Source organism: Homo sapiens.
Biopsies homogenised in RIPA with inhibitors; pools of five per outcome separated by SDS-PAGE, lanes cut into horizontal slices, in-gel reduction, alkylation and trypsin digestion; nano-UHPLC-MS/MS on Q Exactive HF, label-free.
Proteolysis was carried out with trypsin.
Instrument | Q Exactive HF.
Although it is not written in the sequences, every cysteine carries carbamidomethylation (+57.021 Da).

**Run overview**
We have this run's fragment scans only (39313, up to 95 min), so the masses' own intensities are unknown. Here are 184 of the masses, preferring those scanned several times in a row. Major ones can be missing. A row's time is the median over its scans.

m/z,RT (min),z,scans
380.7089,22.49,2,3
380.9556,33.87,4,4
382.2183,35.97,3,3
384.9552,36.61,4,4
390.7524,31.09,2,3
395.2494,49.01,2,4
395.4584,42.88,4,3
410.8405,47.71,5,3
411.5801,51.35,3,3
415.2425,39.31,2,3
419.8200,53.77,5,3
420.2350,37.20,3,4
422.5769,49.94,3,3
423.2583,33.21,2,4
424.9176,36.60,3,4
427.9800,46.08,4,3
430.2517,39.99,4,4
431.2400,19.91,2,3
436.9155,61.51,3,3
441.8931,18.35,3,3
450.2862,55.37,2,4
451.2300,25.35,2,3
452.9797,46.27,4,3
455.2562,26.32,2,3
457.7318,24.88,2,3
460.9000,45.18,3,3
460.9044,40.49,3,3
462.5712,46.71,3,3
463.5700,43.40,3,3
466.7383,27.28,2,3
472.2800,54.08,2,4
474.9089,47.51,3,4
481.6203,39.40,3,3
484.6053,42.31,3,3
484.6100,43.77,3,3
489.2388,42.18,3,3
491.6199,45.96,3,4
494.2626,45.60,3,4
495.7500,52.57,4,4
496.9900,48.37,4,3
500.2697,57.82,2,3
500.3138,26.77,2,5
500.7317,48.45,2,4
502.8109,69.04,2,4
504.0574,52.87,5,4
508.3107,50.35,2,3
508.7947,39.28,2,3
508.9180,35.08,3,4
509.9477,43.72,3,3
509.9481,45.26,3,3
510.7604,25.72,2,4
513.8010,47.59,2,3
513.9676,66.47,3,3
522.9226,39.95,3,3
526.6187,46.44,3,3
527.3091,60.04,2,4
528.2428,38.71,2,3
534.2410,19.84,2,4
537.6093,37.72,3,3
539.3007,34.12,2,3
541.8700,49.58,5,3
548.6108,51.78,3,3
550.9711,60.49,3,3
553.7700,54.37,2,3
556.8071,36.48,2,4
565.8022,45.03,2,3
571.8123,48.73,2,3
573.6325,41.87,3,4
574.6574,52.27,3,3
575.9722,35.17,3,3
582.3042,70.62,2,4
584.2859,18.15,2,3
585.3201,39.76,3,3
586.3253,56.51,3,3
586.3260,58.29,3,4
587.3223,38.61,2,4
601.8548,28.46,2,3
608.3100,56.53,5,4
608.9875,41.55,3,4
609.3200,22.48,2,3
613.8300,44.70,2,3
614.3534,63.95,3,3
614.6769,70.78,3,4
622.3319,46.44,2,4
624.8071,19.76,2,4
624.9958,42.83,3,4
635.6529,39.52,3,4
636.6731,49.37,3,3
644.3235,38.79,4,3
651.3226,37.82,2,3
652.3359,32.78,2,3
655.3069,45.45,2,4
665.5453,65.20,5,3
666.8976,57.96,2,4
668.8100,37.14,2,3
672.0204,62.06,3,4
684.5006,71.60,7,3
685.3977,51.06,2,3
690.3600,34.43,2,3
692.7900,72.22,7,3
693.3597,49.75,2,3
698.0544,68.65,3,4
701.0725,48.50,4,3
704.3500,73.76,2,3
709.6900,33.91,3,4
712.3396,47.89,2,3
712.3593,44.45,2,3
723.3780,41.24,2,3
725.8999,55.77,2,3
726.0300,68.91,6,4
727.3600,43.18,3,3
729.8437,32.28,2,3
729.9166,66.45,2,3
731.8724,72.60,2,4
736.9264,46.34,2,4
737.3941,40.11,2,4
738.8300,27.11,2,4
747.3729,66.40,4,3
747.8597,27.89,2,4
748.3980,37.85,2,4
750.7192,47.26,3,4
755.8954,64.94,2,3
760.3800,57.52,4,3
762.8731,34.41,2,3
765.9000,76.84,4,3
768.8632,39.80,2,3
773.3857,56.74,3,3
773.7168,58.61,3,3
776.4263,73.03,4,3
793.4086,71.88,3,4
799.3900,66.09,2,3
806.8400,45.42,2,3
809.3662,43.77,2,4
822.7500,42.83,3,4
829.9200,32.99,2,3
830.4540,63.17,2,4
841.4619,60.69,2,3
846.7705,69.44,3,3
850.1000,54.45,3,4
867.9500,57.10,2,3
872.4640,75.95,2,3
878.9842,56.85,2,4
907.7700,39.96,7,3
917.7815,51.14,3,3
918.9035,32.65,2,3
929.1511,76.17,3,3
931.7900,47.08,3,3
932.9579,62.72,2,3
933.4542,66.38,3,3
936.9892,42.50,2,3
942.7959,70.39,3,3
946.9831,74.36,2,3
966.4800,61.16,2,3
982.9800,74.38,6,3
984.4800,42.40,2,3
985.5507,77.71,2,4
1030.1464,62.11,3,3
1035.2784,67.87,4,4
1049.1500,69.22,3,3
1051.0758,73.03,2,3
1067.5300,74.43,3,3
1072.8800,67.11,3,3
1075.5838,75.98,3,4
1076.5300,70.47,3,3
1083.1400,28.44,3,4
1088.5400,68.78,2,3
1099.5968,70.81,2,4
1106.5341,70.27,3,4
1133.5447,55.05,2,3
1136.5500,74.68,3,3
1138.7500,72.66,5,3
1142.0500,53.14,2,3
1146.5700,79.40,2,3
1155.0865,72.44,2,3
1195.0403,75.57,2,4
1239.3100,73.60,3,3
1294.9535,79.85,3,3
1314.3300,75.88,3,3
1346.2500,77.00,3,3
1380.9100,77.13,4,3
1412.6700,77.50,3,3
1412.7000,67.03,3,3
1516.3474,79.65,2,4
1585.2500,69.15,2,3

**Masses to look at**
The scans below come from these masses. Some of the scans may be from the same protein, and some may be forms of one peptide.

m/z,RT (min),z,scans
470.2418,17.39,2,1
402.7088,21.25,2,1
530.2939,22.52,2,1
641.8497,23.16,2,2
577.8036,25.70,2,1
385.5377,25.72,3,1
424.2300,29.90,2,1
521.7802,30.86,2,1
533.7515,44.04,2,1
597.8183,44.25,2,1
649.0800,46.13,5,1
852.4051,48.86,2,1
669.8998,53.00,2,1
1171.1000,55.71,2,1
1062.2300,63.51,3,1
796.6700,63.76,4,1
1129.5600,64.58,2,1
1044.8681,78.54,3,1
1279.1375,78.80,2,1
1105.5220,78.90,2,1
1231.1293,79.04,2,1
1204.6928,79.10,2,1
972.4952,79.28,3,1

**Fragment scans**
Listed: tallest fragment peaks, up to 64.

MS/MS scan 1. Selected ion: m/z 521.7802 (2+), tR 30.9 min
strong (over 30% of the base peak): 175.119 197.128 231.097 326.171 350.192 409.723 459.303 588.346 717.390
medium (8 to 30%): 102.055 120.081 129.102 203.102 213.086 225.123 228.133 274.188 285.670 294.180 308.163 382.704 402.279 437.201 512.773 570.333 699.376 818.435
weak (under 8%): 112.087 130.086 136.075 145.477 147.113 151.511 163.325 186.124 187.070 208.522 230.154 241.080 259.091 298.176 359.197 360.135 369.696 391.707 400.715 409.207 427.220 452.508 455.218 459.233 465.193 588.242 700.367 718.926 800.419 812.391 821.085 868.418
Peak assignments:
175.119,y1
274.188,y2
402.279,y3
459.303,y4
230.154,y4++
588.346,y5
717.390,y6
359.197,y6++
818.435,y7
409.723,y7++
225.123,b2
326.171,b3
455.218,b4
570.333,y5-H2O
285.670,y5-H2O++
699.376,y6-H2O
700.367,y6-NH3
350.192,y6-H2O++
800.419,y7-H2O
400.715,y7-H2O++
308.163,b3-H2O
437.201,b4-H2O
197.128,a2
298.176,a3
427.220,a4
512.773,parent-H2O++
186.124,int(GK)
187.070,int(EG)
203.102,int(TE-CO)
213.086,int(TE-H2O)
231.097,int(TE)
241.080,int(EE-H2O)
259.091,int(EE)
102.055,immonium E
112.087,immonium R-NH3
Shortlist:
1. [-17.0265]-QLTEEGKVR: 0.99

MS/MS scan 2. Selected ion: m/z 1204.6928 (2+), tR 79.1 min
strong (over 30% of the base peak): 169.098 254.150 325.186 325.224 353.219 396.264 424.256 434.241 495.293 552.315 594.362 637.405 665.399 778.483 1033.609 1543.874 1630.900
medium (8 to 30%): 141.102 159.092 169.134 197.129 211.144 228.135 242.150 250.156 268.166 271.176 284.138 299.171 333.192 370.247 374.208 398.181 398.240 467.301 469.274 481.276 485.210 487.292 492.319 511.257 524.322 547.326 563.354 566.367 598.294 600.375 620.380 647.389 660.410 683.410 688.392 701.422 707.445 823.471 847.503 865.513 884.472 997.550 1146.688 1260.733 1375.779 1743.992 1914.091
Peak assignments:
333.192,y2
434.241,y3
547.326,y4
660.410,y5
823.471,y6
1033.609,y8
1146.688,y9
1260.733,y10
1543.874,y12
1630.900,y13
1743.992,y14
1914.091,y16
169.098,b2
268.166,b3
325.186,b4
424.256,b5
495.293,b6
552.315,b7
665.399,b8
778.483,b9
865.513,b10
1375.779,b14
250.156,b3-H2O
647.389,b8-H2O
847.503,b10-H2O
141.102,a2
396.264,a5
467.301,a6
524.322,a7
637.405,a8
169.134,int(PV-CO)
197.129,int(PV)
211.144,int(LP)
228.135,int(NL)
242.150,int(AGL)
254.150,int(PVG)
284.138,int(PW)
353.219,int(PVGV)
374.208,int(PLY)
398.181,int(PWN)
481.276,int(PVGVAG)
487.292,int(LPLY)
600.375,int(PLYLL)
701.422,int(PLYLLT)
159.092,immonium W
Shortlist:
1. APVGVAGLISPWNLPLYLLTWK: 0.99

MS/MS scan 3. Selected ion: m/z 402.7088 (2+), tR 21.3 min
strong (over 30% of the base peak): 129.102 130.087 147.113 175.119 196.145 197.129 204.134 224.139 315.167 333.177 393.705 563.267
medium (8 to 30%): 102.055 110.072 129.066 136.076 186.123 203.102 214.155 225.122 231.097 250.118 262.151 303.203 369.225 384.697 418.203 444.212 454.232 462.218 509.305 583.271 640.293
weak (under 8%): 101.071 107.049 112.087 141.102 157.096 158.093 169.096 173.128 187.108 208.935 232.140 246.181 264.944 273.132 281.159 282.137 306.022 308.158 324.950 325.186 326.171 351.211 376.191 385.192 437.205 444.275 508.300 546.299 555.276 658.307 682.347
Peak assignments:
147.113,y1
204.134,y2
333.177,y3
462.218,y4
563.267,y5
282.137,y5++
658.307,b6
129.102,y1-H2O
130.087,y1-NH3
186.123,y2-H2O
187.108,y2-NH3
315.167,y3-H2O
444.212,y4-H2O
273.132,y5-H2O++
224.139,b2-H2O
225.122,b2-NH3
325.186,b3-H2O
326.171,b3-NH3
454.232,b4-H2O
583.271,b5-H2O
640.293,b6-H2O
101.071,a1
214.155,a2
393.705,parent-H2O++
203.102,int(TE-CO)
231.097,int(TE)
102.055,immonium E
Shortlist:
1. QLTEEGK: 0.99

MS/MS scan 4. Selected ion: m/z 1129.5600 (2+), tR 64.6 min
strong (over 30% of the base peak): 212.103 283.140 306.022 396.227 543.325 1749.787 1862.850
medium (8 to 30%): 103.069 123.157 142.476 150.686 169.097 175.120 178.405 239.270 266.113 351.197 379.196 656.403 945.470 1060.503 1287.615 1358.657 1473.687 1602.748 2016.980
Peak assignments:
175.120,y1
543.325,y5
656.403,y6
945.470,y8
1060.503,y9
1287.615,y11
1358.657,y12
1473.687,y13
1602.748,y14
1749.787,y15
1862.850,y16
212.103,b2
283.140,b3
396.227,b4
266.113,b3-NH3
379.196,b4-NH3
169.097,int(PA)
Shortlist:
1. NPAIIFEDANLDECIPATVR: 0.99

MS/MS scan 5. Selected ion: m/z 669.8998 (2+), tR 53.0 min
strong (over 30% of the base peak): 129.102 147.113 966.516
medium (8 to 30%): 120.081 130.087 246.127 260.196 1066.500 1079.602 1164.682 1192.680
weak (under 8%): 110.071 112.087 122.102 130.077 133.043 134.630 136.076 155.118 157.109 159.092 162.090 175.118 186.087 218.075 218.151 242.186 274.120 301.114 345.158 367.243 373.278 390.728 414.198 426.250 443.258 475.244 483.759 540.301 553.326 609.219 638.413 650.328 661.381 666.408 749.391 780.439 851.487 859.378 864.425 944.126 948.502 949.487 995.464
Peak assignments:
147.113,y1
260.196,y2
373.278,y3
367.243,b3
553.326,b4
666.408,b5
780.439,b6
390.728,b6++
851.487,b7
426.250,b7++
966.516,b8
483.759,b8++
1079.602,b9
540.301,b9++
1192.680,b10
129.102,y1-H2O
130.087,y1-NH3
242.186,y2-H2O
1164.682,y10-H2O
948.502,b8-H2O
949.487,b8-NH3
475.244,b8-NH3++
638.413,a5
661.381,parent-NH3++
186.087,int(NA)
301.114,int(NAD)
414.198,int(INAD)
112.087,immonium R-NH3
159.092,immonium W
Shortlist:
1. RPIWINADILK: 0.99

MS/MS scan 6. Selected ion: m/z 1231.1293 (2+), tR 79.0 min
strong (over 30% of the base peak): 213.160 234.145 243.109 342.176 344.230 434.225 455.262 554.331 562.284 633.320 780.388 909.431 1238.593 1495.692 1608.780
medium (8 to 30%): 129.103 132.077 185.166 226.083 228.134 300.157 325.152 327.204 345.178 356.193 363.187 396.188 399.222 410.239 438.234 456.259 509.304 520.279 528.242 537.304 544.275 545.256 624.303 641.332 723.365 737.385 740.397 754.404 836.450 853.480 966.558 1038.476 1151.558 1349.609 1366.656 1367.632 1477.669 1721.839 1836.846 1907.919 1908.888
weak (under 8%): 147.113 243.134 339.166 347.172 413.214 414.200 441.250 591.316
Peak assignments:
147.113,y1
234.145,y2
363.187,y3
434.225,y4
562.284,y5
633.320,y6
780.388,y7
909.431,y8
1038.476,y9
1151.558,y10
1238.593,y11
1366.656,y12
1495.692,y13
1608.780,y14
1907.919,y17
213.160,b2
327.204,b3
455.262,b4
554.331,b5
740.397,b7
853.480,b8
966.558,b9
129.103,y1-H2O
345.178,y3-H2O
544.275,y5-H2O
545.256,y5-NH3
1477.669,y13-H2O
438.234,b4-NH3
537.304,b5-NH3
723.365,b7-NH3
836.450,b8-NH3
185.166,a2
228.134,int(LN)
243.109,int(NQ)
243.134,int(LE)
300.157,int(ADL)
342.176,int(NQV)
347.172,int(FAQ)
356.193,int(LNQ)
399.222,int(VADL)
413.214,int(NQVA)
414.200,int(QVAD)
Shortlist:
1. VLNQVADLLEQSLEEFAQAESK: 0.99

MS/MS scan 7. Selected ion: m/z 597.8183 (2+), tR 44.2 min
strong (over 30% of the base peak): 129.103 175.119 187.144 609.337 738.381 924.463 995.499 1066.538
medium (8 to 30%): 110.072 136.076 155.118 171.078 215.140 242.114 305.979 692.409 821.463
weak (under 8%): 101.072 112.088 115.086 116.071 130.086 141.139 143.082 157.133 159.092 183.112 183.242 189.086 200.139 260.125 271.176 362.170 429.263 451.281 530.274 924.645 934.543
Peak assignments:
175.119,y1
609.337,y5
738.381,y6
924.463,y7
995.499,y8
1066.538,y9
200.139,b2
271.176,b3
183.112,b2-NH3
115.086,int(AA-CO)
143.082,int(AA)
112.088,immonium R-NH3
136.076,immonium Y
159.092,immonium W
Shortlist:
1. KAAWEAYLSR: 0.99

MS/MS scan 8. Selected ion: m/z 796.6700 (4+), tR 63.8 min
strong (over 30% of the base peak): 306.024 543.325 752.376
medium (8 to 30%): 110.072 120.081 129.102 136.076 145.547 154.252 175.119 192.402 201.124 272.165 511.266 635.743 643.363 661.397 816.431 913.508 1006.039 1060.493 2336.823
Compared with scan 4, this peptide measures about 925.55 Da heavier. Recurring here: that scan's y1, y5 and y9.
Peak assignments:
175.119,y1
543.325,y5
272.165,y5++
816.431,y7
1060.493,y9
661.397,b13++
913.508,b17++
1006.039,b19++
201.124,int(LS)
120.081,immonium F
Shortlist:
1. KLSLELGGKNPAIIFEDANLDECIPATVR: 0.90

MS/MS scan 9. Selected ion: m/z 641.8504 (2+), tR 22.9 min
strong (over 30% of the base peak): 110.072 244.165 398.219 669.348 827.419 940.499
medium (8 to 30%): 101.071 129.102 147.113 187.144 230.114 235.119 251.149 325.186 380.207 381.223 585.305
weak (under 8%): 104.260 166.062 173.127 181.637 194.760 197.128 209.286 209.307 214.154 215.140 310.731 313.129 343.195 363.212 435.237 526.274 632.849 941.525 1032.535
Peak assignments:
147.113,y1
435.237,y3
669.348,y5
827.419,y7
940.499,y8
585.305,y10++
215.140,b2
343.195,b3
129.102,y1-H2O
526.274,y9-NH3++
197.128,b2-H2O
325.186,b3-H2O
187.144,a2
632.849,parent-H2O++
230.114,int(TQ)
235.119,int(PH)
101.071,immonium Q
110.072,immonium H
Shortlist:
1. ITQLSAPHCKK: 0.99

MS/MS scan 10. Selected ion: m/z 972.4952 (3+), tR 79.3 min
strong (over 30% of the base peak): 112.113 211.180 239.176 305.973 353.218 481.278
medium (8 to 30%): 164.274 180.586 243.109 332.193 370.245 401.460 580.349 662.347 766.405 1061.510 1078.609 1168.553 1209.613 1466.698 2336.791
Peak assignments:
332.193,y3
662.347,y6
1061.510,y10
1466.698,y13
1168.553,y21++
239.176,b2
353.218,b3
481.278,b4
580.349,b5
766.405,b7
211.180,a2
243.109,int(NQ)
Shortlist:
1. [+26.0157]-VLNQVADLLEQSLEEFAQAESKDQGK: 0.40

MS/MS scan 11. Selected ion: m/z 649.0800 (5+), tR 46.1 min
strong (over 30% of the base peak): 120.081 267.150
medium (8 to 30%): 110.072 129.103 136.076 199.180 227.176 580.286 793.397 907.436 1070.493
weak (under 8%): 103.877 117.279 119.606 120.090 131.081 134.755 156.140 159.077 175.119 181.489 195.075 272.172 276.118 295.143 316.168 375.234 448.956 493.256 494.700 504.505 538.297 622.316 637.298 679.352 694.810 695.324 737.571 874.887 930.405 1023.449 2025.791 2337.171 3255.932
Peak assignments:
175.119,y1
375.234,y3
538.297,y4
1023.449,y8
637.298,y10++
694.810,y11++
874.887,y14++
295.143,b2
267.150,a2
131.081,int(AS-CO)
159.077,int(AS)
110.072,immonium H
120.081,immonium F
136.076,immonium Y
Shortlist:
1. FFASSSLHHTSECTQMDHLGCMHYTVR via the M+2 peak: 0.85

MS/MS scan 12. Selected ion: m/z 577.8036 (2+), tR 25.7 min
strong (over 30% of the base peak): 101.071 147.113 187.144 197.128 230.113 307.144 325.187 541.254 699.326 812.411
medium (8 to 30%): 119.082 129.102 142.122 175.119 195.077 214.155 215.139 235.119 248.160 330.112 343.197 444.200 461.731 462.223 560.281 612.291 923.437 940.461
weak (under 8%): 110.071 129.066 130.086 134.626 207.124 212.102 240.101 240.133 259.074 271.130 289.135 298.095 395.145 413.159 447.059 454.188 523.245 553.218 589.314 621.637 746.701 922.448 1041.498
Against scan 9, the neutral mass is about 128.09 Da lighter. Shared peaks include scan 9's b2, b3 and y1. Moved by the same mass: scan 9's y3 to 307.144 (y2 here), y5 to 541.254 (y4 here), y7 to 699.326 (y6 here), y8 to 812.411 (y7 here).
Peak assignments:
147.113,y1
307.144,y2
444.200,y3
541.254,y4
612.291,y5
699.326,y6
812.411,y7
940.461,y8
1041.498,y9
215.139,b2
343.197,b3
129.102,y1-H2O
130.086,y1-NH3
523.245,y4-H2O
922.448,y8-H2O
923.437,y8-NH3
461.731,y8-H2O++
462.223,y8-NH3++
197.128,b2-H2O
325.187,b3-H2O
187.144,a2
207.124,int(PH-CO)
212.102,int(TQ-H2O)
230.113,int(TQ)
235.119,int(PH)
298.095,int(HC)
101.071,immonium Q
110.071,immonium H
Shortlist:
1. ITQLSAPHCK: 0.99

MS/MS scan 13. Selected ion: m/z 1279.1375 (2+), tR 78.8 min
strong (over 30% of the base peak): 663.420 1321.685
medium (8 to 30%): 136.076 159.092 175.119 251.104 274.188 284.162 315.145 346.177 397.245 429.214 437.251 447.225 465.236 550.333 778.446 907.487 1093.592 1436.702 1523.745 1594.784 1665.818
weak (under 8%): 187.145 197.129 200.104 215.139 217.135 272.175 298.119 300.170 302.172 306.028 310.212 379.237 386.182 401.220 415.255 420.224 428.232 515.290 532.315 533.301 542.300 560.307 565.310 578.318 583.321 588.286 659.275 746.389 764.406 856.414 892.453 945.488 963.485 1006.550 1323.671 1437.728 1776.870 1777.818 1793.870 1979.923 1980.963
Peak assignments:
175.119,y1
274.188,y2
437.251,y3
550.333,y4
663.420,y5
778.446,y6
907.487,y7
1006.550,y8
1093.592,y9
1321.685,y11
1436.702,y12
1523.745,y13
1594.784,y14
1665.818,y15
1793.870,y16
251.104,b2
465.236,b4
578.318,b5
764.406,b6
892.453,b7
963.485,b8
420.224,y3-NH3
533.301,y4-NH3
1776.870,y16-NH3
346.177,b3-H2O
447.225,b4-H2O
560.307,b5-H2O
746.389,b6-H2O
945.488,b8-H2O
187.145,int(LT-CO)
197.129,int(LT-H2O)
200.104,int(QA)
215.139,int(LT)
272.175,int(LW-CO)
284.162,int(SLT-H2O)
300.170,int(LW)
302.172,int(SLT)
315.145,int(WQ)
386.182,int(WQA)
401.220,int(TLW)
415.255,int(SLTL)
428.232,int(LWQ)
659.275,int(PMSVED)
136.076,immonium Y
159.092,immonium W
Shortlist:
1. YSLTLWQAASDPMSVEDLLYVR: 0.99

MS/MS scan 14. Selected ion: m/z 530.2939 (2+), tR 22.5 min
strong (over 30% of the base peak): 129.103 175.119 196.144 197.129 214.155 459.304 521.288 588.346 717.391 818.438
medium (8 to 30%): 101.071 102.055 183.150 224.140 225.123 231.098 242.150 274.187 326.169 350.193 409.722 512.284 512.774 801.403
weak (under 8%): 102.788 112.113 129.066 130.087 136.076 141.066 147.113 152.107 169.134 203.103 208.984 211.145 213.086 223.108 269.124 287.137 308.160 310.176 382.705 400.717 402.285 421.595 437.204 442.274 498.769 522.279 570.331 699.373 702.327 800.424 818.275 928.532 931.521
Against scan 1, this peptide measures about 17.03 Da heavier. Shared peaks include scan 1's y1, y2, y3, y4, y5, y6, y7 and y7++. Shifted by that mass: that scan's b2 to 242.150.
Peak assignments:
175.119,y1
274.187,y2
402.285,y3
459.304,y4
588.346,y5
717.391,y6
818.438,y7
409.722,y7++
931.521,y8
242.150,b2
442.274,y4-NH3
570.331,y5-H2O
699.373,y6-H2O
350.193,y6-H2O++
800.424,y7-H2O
801.403,y7-NH3
400.717,y7-H2O++
224.140,b2-H2O
225.123,b2-NH3
326.169,b3-NH3
101.071,a1
214.155,a2
521.288,parent-H2O++
203.103,int(TE-CO)
213.086,int(TE-H2O)
231.098,int(TE)
102.055,immonium E
Shortlist:
1. QLTEEGKVR: 0.99

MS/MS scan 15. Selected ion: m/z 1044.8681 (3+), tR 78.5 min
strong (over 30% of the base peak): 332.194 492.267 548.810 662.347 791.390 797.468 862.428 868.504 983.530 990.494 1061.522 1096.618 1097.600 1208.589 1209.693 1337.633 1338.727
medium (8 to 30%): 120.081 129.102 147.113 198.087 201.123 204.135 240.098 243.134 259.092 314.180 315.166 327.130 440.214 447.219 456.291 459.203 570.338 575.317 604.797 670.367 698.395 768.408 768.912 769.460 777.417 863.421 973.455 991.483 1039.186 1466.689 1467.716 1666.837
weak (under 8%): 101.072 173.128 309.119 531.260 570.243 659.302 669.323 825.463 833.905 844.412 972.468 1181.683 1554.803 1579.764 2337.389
Peak assignments:
147.113,y1
204.135,y2
332.194,y3
447.219,y4
575.317,y5
662.347,y6
791.390,y7
862.428,y8
990.494,y9
1061.522,y10
531.260,y10++
1208.589,y11
604.797,y11++
1337.633,y12
669.323,y12++
1466.689,y13
1579.764,y14
833.905,y15++
456.291,b4
570.338,b5
698.395,b6
797.468,b7
868.504,b8
983.530,b9
492.267,b9++
1096.618,b10
548.810,b10++
1209.693,b11
1338.727,b12
777.417,b14++
129.102,y1-H2O
314.180,y3-H2O
315.166,y3-NH3
844.412,y8-H2O
972.468,y9-H2O
973.455,y9-NH3
768.408,b14-H2O++
768.912,b14-NH3++
825.463,b15-NH3++
1039.186,parent-NH3+++
173.128,int(SL-CO)
201.123,int(SL)
243.134,int(LE)
259.092,int(EE)
101.072,immonium Q
120.081,immonium F
Shortlist:
1. SRVLNQVADLLEQSLEEFAQAESKDQGK: 0.99

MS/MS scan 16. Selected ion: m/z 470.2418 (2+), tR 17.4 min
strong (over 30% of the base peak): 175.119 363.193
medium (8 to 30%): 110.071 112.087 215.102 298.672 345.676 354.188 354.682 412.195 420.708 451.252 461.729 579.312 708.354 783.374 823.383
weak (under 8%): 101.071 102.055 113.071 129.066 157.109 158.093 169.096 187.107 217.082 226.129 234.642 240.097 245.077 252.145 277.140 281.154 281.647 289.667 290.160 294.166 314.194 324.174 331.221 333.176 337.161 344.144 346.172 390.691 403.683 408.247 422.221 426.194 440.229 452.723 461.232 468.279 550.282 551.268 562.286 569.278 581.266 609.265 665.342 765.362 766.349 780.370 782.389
Peak assignments:
175.119,y1
331.221,y2
468.279,y3
298.672,y4++
363.193,y5++
420.708,y6++
215.102,b2
344.144,b3
609.265,b5
765.362,b6
157.109,y1-H2O
158.093,y1-NH3
314.194,y2-NH3
451.252,y3-NH3
579.312,y4-NH3
290.160,y4-NH3++
708.354,y5-NH3
354.188,y5-H2O++
354.682,y5-NH3++
823.383,y6-NH3
412.195,y6-NH3++
187.107,a2
581.266,a5
461.232,parent-H2O++
461.729,parent-NH3++
217.082,int(DE-CO)
245.077,int(DE)
294.166,int(HR)
551.268,int(EQHR)
101.071,immonium Q
102.055,immonium E
110.071,immonium H
112.087,immonium R-NH3
Shortlist:
1. VDEQHRR: 0.99

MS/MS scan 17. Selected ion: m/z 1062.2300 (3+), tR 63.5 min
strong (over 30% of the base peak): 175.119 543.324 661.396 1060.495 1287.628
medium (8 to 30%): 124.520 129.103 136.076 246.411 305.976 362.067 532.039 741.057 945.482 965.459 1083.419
Peak assignments:
175.119,y1
543.324,y5
945.482,y8
1060.495,y9
1287.628,y11
661.396,b13++
Shortlist:
1. KLSLELGGKNPAIIFEDANLDECIPATVR via the M+1 peak: 0.55

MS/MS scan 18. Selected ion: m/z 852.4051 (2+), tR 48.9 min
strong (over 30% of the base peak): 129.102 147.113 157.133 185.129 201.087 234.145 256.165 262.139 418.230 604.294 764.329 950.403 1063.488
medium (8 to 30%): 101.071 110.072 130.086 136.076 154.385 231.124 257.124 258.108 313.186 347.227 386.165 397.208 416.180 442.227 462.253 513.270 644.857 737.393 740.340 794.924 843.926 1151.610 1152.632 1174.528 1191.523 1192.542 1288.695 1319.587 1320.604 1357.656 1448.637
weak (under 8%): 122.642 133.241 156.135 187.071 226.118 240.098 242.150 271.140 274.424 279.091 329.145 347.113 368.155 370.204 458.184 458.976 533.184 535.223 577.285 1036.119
Peak assignments:
147.113,y1
262.139,y2
418.230,y4
604.294,y6
764.329,y7
950.403,y8
1063.488,y9
1319.587,y12
1448.637,y13
185.129,b2
256.165,b3
442.227,b5
513.270,b6
129.102,y1-H2O
130.086,y1-NH3
1174.528,y10-NH3
737.393,b8-NH3
157.133,a2
187.071,int(EG)
201.087,int(AE)
240.098,int(AEG-H2O)
242.150,int(QI)
257.124,int(GAQ)
258.108,int(AEG)
313.186,int(AQI)
329.145,int(AEGA)
386.165,int(EGAQ)
533.184,int(WCGE)
101.071,immonium Q
Shortlist:
1. ALAEGAQIWCGEGVDK: 0.99

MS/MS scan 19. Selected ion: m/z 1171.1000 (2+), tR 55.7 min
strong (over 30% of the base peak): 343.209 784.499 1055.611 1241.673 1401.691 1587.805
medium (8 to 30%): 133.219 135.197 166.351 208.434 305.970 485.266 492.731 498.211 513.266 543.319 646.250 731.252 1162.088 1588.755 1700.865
Compared with scan 18, this peptide measures about 637.39 Da heavier. The peaks in common include that scan's b6. Shifted by that mass: scan 18's y1 to 784.499 (y7 here), y4 to 1055.611 (y10 here), y6 to 1241.673 (y12 here), y7 to 1401.691 (y13 here), y8 to 1587.805 (y14 here).
Peak assignments:
343.209,y3
543.319,y5
784.499,y7
1055.611,y10
1241.673,y12
1401.691,y13
1587.805,y14
1700.865,y15
513.266,b6
485.266,a6
1162.088,parent-H2O++
Shortlist:
1. ALAEGAQIWCGEGVDKLSLPAR: 0.90

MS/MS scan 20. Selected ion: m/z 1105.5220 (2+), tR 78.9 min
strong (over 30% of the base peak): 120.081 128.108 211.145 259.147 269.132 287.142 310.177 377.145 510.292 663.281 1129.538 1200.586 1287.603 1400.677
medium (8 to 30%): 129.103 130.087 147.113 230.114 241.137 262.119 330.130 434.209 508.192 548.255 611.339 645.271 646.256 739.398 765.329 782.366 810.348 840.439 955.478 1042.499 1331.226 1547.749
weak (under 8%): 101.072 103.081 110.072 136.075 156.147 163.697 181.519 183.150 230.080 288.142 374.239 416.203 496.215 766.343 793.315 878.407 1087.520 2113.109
Peak assignments:
147.113,y1
310.177,y2
510.292,y4
611.339,y5
739.398,y6
840.439,y7
955.478,y8
1042.499,y9
1129.538,y10
1200.586,y11
1287.603,y12
1400.677,y13
1547.749,y14
287.142,b2
434.209,b3
548.255,b4
663.281,b5
810.348,b6
129.103,y1-H2O
130.087,y1-NH3
269.132,b2-H2O
416.203,b3-H2O
645.271,b5-H2O
646.256,b5-NH3
793.315,b6-NH3
259.147,a2
230.114,int(TQ)
262.119,int(FN)
377.145,int(FND)
101.072,immonium Q
120.081,immonium F
136.075,immonium Y
Shortlist:
1. [+26.0157]-LM[+15.9949]FNDFLSASSDTQTSLYK: 0.85

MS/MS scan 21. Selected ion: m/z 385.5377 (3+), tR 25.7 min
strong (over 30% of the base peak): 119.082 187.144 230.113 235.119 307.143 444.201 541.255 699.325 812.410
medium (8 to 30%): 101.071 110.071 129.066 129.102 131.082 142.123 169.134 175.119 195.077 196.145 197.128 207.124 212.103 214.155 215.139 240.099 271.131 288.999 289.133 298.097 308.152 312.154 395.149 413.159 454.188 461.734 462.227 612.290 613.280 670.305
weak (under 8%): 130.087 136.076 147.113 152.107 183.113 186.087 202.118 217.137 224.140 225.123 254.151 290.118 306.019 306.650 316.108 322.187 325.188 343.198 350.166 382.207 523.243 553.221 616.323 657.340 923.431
Same neutral mass as scan 12, at another charge and at about the same time. Recurring here: scan 12's b3, y1, y2, y3, y4, y5, y6 and y7.
Peak assignments:
147.113,y1
307.143,y2
444.201,y3
541.255,y4
271.131,y4++
612.290,y5
306.650,y5++
699.325,y6
350.166,y6++
812.410,y7
215.139,b2
343.198,b3
129.102,y1-H2O
130.087,y1-NH3
289.133,y2-H2O
290.118,y2-NH3
523.243,y4-H2O
461.734,y8-H2O++
462.227,y8-NH3++
197.128,b2-H2O
325.188,b3-H2O
187.144,a2
202.118,int(TQ-CO)
207.124,int(PH-CO)
212.103,int(TQ-H2O)
230.113,int(TQ)
235.119,int(PH)
298.097,int(HC)
395.149,int(PHC)
101.071,immonium Q
110.071,immonium H
Shortlist:
1. ITQLSAPHCK: 0.99

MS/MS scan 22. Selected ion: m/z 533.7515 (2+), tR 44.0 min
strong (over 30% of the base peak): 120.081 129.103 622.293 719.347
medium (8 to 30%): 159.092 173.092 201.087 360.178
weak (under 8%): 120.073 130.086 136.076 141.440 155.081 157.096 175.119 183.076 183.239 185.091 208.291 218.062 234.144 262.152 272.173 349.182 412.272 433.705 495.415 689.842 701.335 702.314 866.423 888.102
Peak assignments:
175.119,y1
262.152,y2
349.182,y3
622.293,y5
719.347,y6
360.178,y6++
866.423,y7
433.705,y7++
201.087,b2
701.335,y6-H2O
702.314,y6-NH3
183.076,b2-H2O
173.092,a2
157.096,int(PS-CO)
185.091,int(PS)
120.081,immonium F
159.092,immonium W
Shortlist:
1. EAFPSWSSR: 0.99

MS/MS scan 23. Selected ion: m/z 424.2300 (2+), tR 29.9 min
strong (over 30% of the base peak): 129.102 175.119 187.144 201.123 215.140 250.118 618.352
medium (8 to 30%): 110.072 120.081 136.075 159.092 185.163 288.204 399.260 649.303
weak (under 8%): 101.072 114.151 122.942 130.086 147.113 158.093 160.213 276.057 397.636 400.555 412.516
Peak assignments: no assignments
Shortlist: not identified

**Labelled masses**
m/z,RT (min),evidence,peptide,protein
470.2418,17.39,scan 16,VDEQHRR,HMGCS2
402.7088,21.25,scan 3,QLTEEGK,FAM151A
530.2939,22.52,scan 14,QLTEEGKVR,FAM151A
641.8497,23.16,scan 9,ITQLSAPHCKK,ALDH8A1
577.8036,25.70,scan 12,ITQLSAPHCK,ALDH8A1
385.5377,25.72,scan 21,ITQLSAPHCK,ALDH8A1
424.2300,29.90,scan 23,unlabelled,-
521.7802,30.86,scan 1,[-17.0265]-QLTEEGKVR,FAM151A
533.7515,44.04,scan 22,EAFPSWSSR,ALDH8A1
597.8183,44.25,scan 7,KAAWEAYLSR,UMPS
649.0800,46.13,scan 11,FFASSSLHHTSECTQMDHLGCMHYTVR via the M+2 peak,ALDH8A1
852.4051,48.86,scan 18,ALAEGAQIWCGEGVDK,ALDH8A1
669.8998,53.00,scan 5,RPIWINADILK,FAM151A
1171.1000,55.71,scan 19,ALAEGAQIWCGEGVDKLSLPAR,ALDH8A1
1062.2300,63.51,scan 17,KLSLELGGKNPAIIFEDANLDECIPATVR via the M+1 peak (uncertain),"ALDH8A1, if the peptide is right"
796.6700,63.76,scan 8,KLSLELGGKNPAIIFEDANLDECIPATVR,ALDH8A1
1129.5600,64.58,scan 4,NPAIIFEDANLDECIPATVR,ALDH8A1
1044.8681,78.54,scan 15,SRVLNQVADLLEQSLEEFAQAESKDQGK,ALDH8A1
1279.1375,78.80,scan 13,YSLTLWQAASDPMSVEDLLYVR,FAM151A
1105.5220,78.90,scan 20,[+26.0157]-LM[+15.9949]FNDFLSASSDTQTSLYK,HMGCS2
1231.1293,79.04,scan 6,VLNQVADLLEQSLEEFAQAESK,ALDH8A1
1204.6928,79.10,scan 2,APVGVAGLISPWNLPLYLLTWK,ALDH8A1
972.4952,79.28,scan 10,[+26.0157]-VLNQVADLLEQSLEEFAQAESKDQGK (only a guess),"ALDH8A1, if the peptide is right"

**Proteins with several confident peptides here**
- Scans 1, 3, 5, 13 and 14: 4 peptides of Protein FAM151A (FAM151A, Q8WW52). These scans cover residues 159-178 and 268-289 of its 585 residues.
- Scans 2, 4, 6, 8, 9, 11, 12, 15, 18, 19, 21 and 22: 11 peptides of 2-aminomuconic semialdehyde dehydrogenase (ALDH8A1, Q9H2A2). These scans cover residues 56-64, 70-97, 116-164, 239-277 and 345-366 of its 487 residues. Scans 10 and 17 may belong here too.
- Scans 16 and 20: 2 peptides of Hydroxymethylglutaryl-CoA synthase, mitochondrial (HMGCS2, P54868). These scans cover residues 315-333 and 495-501 of its 508 residues.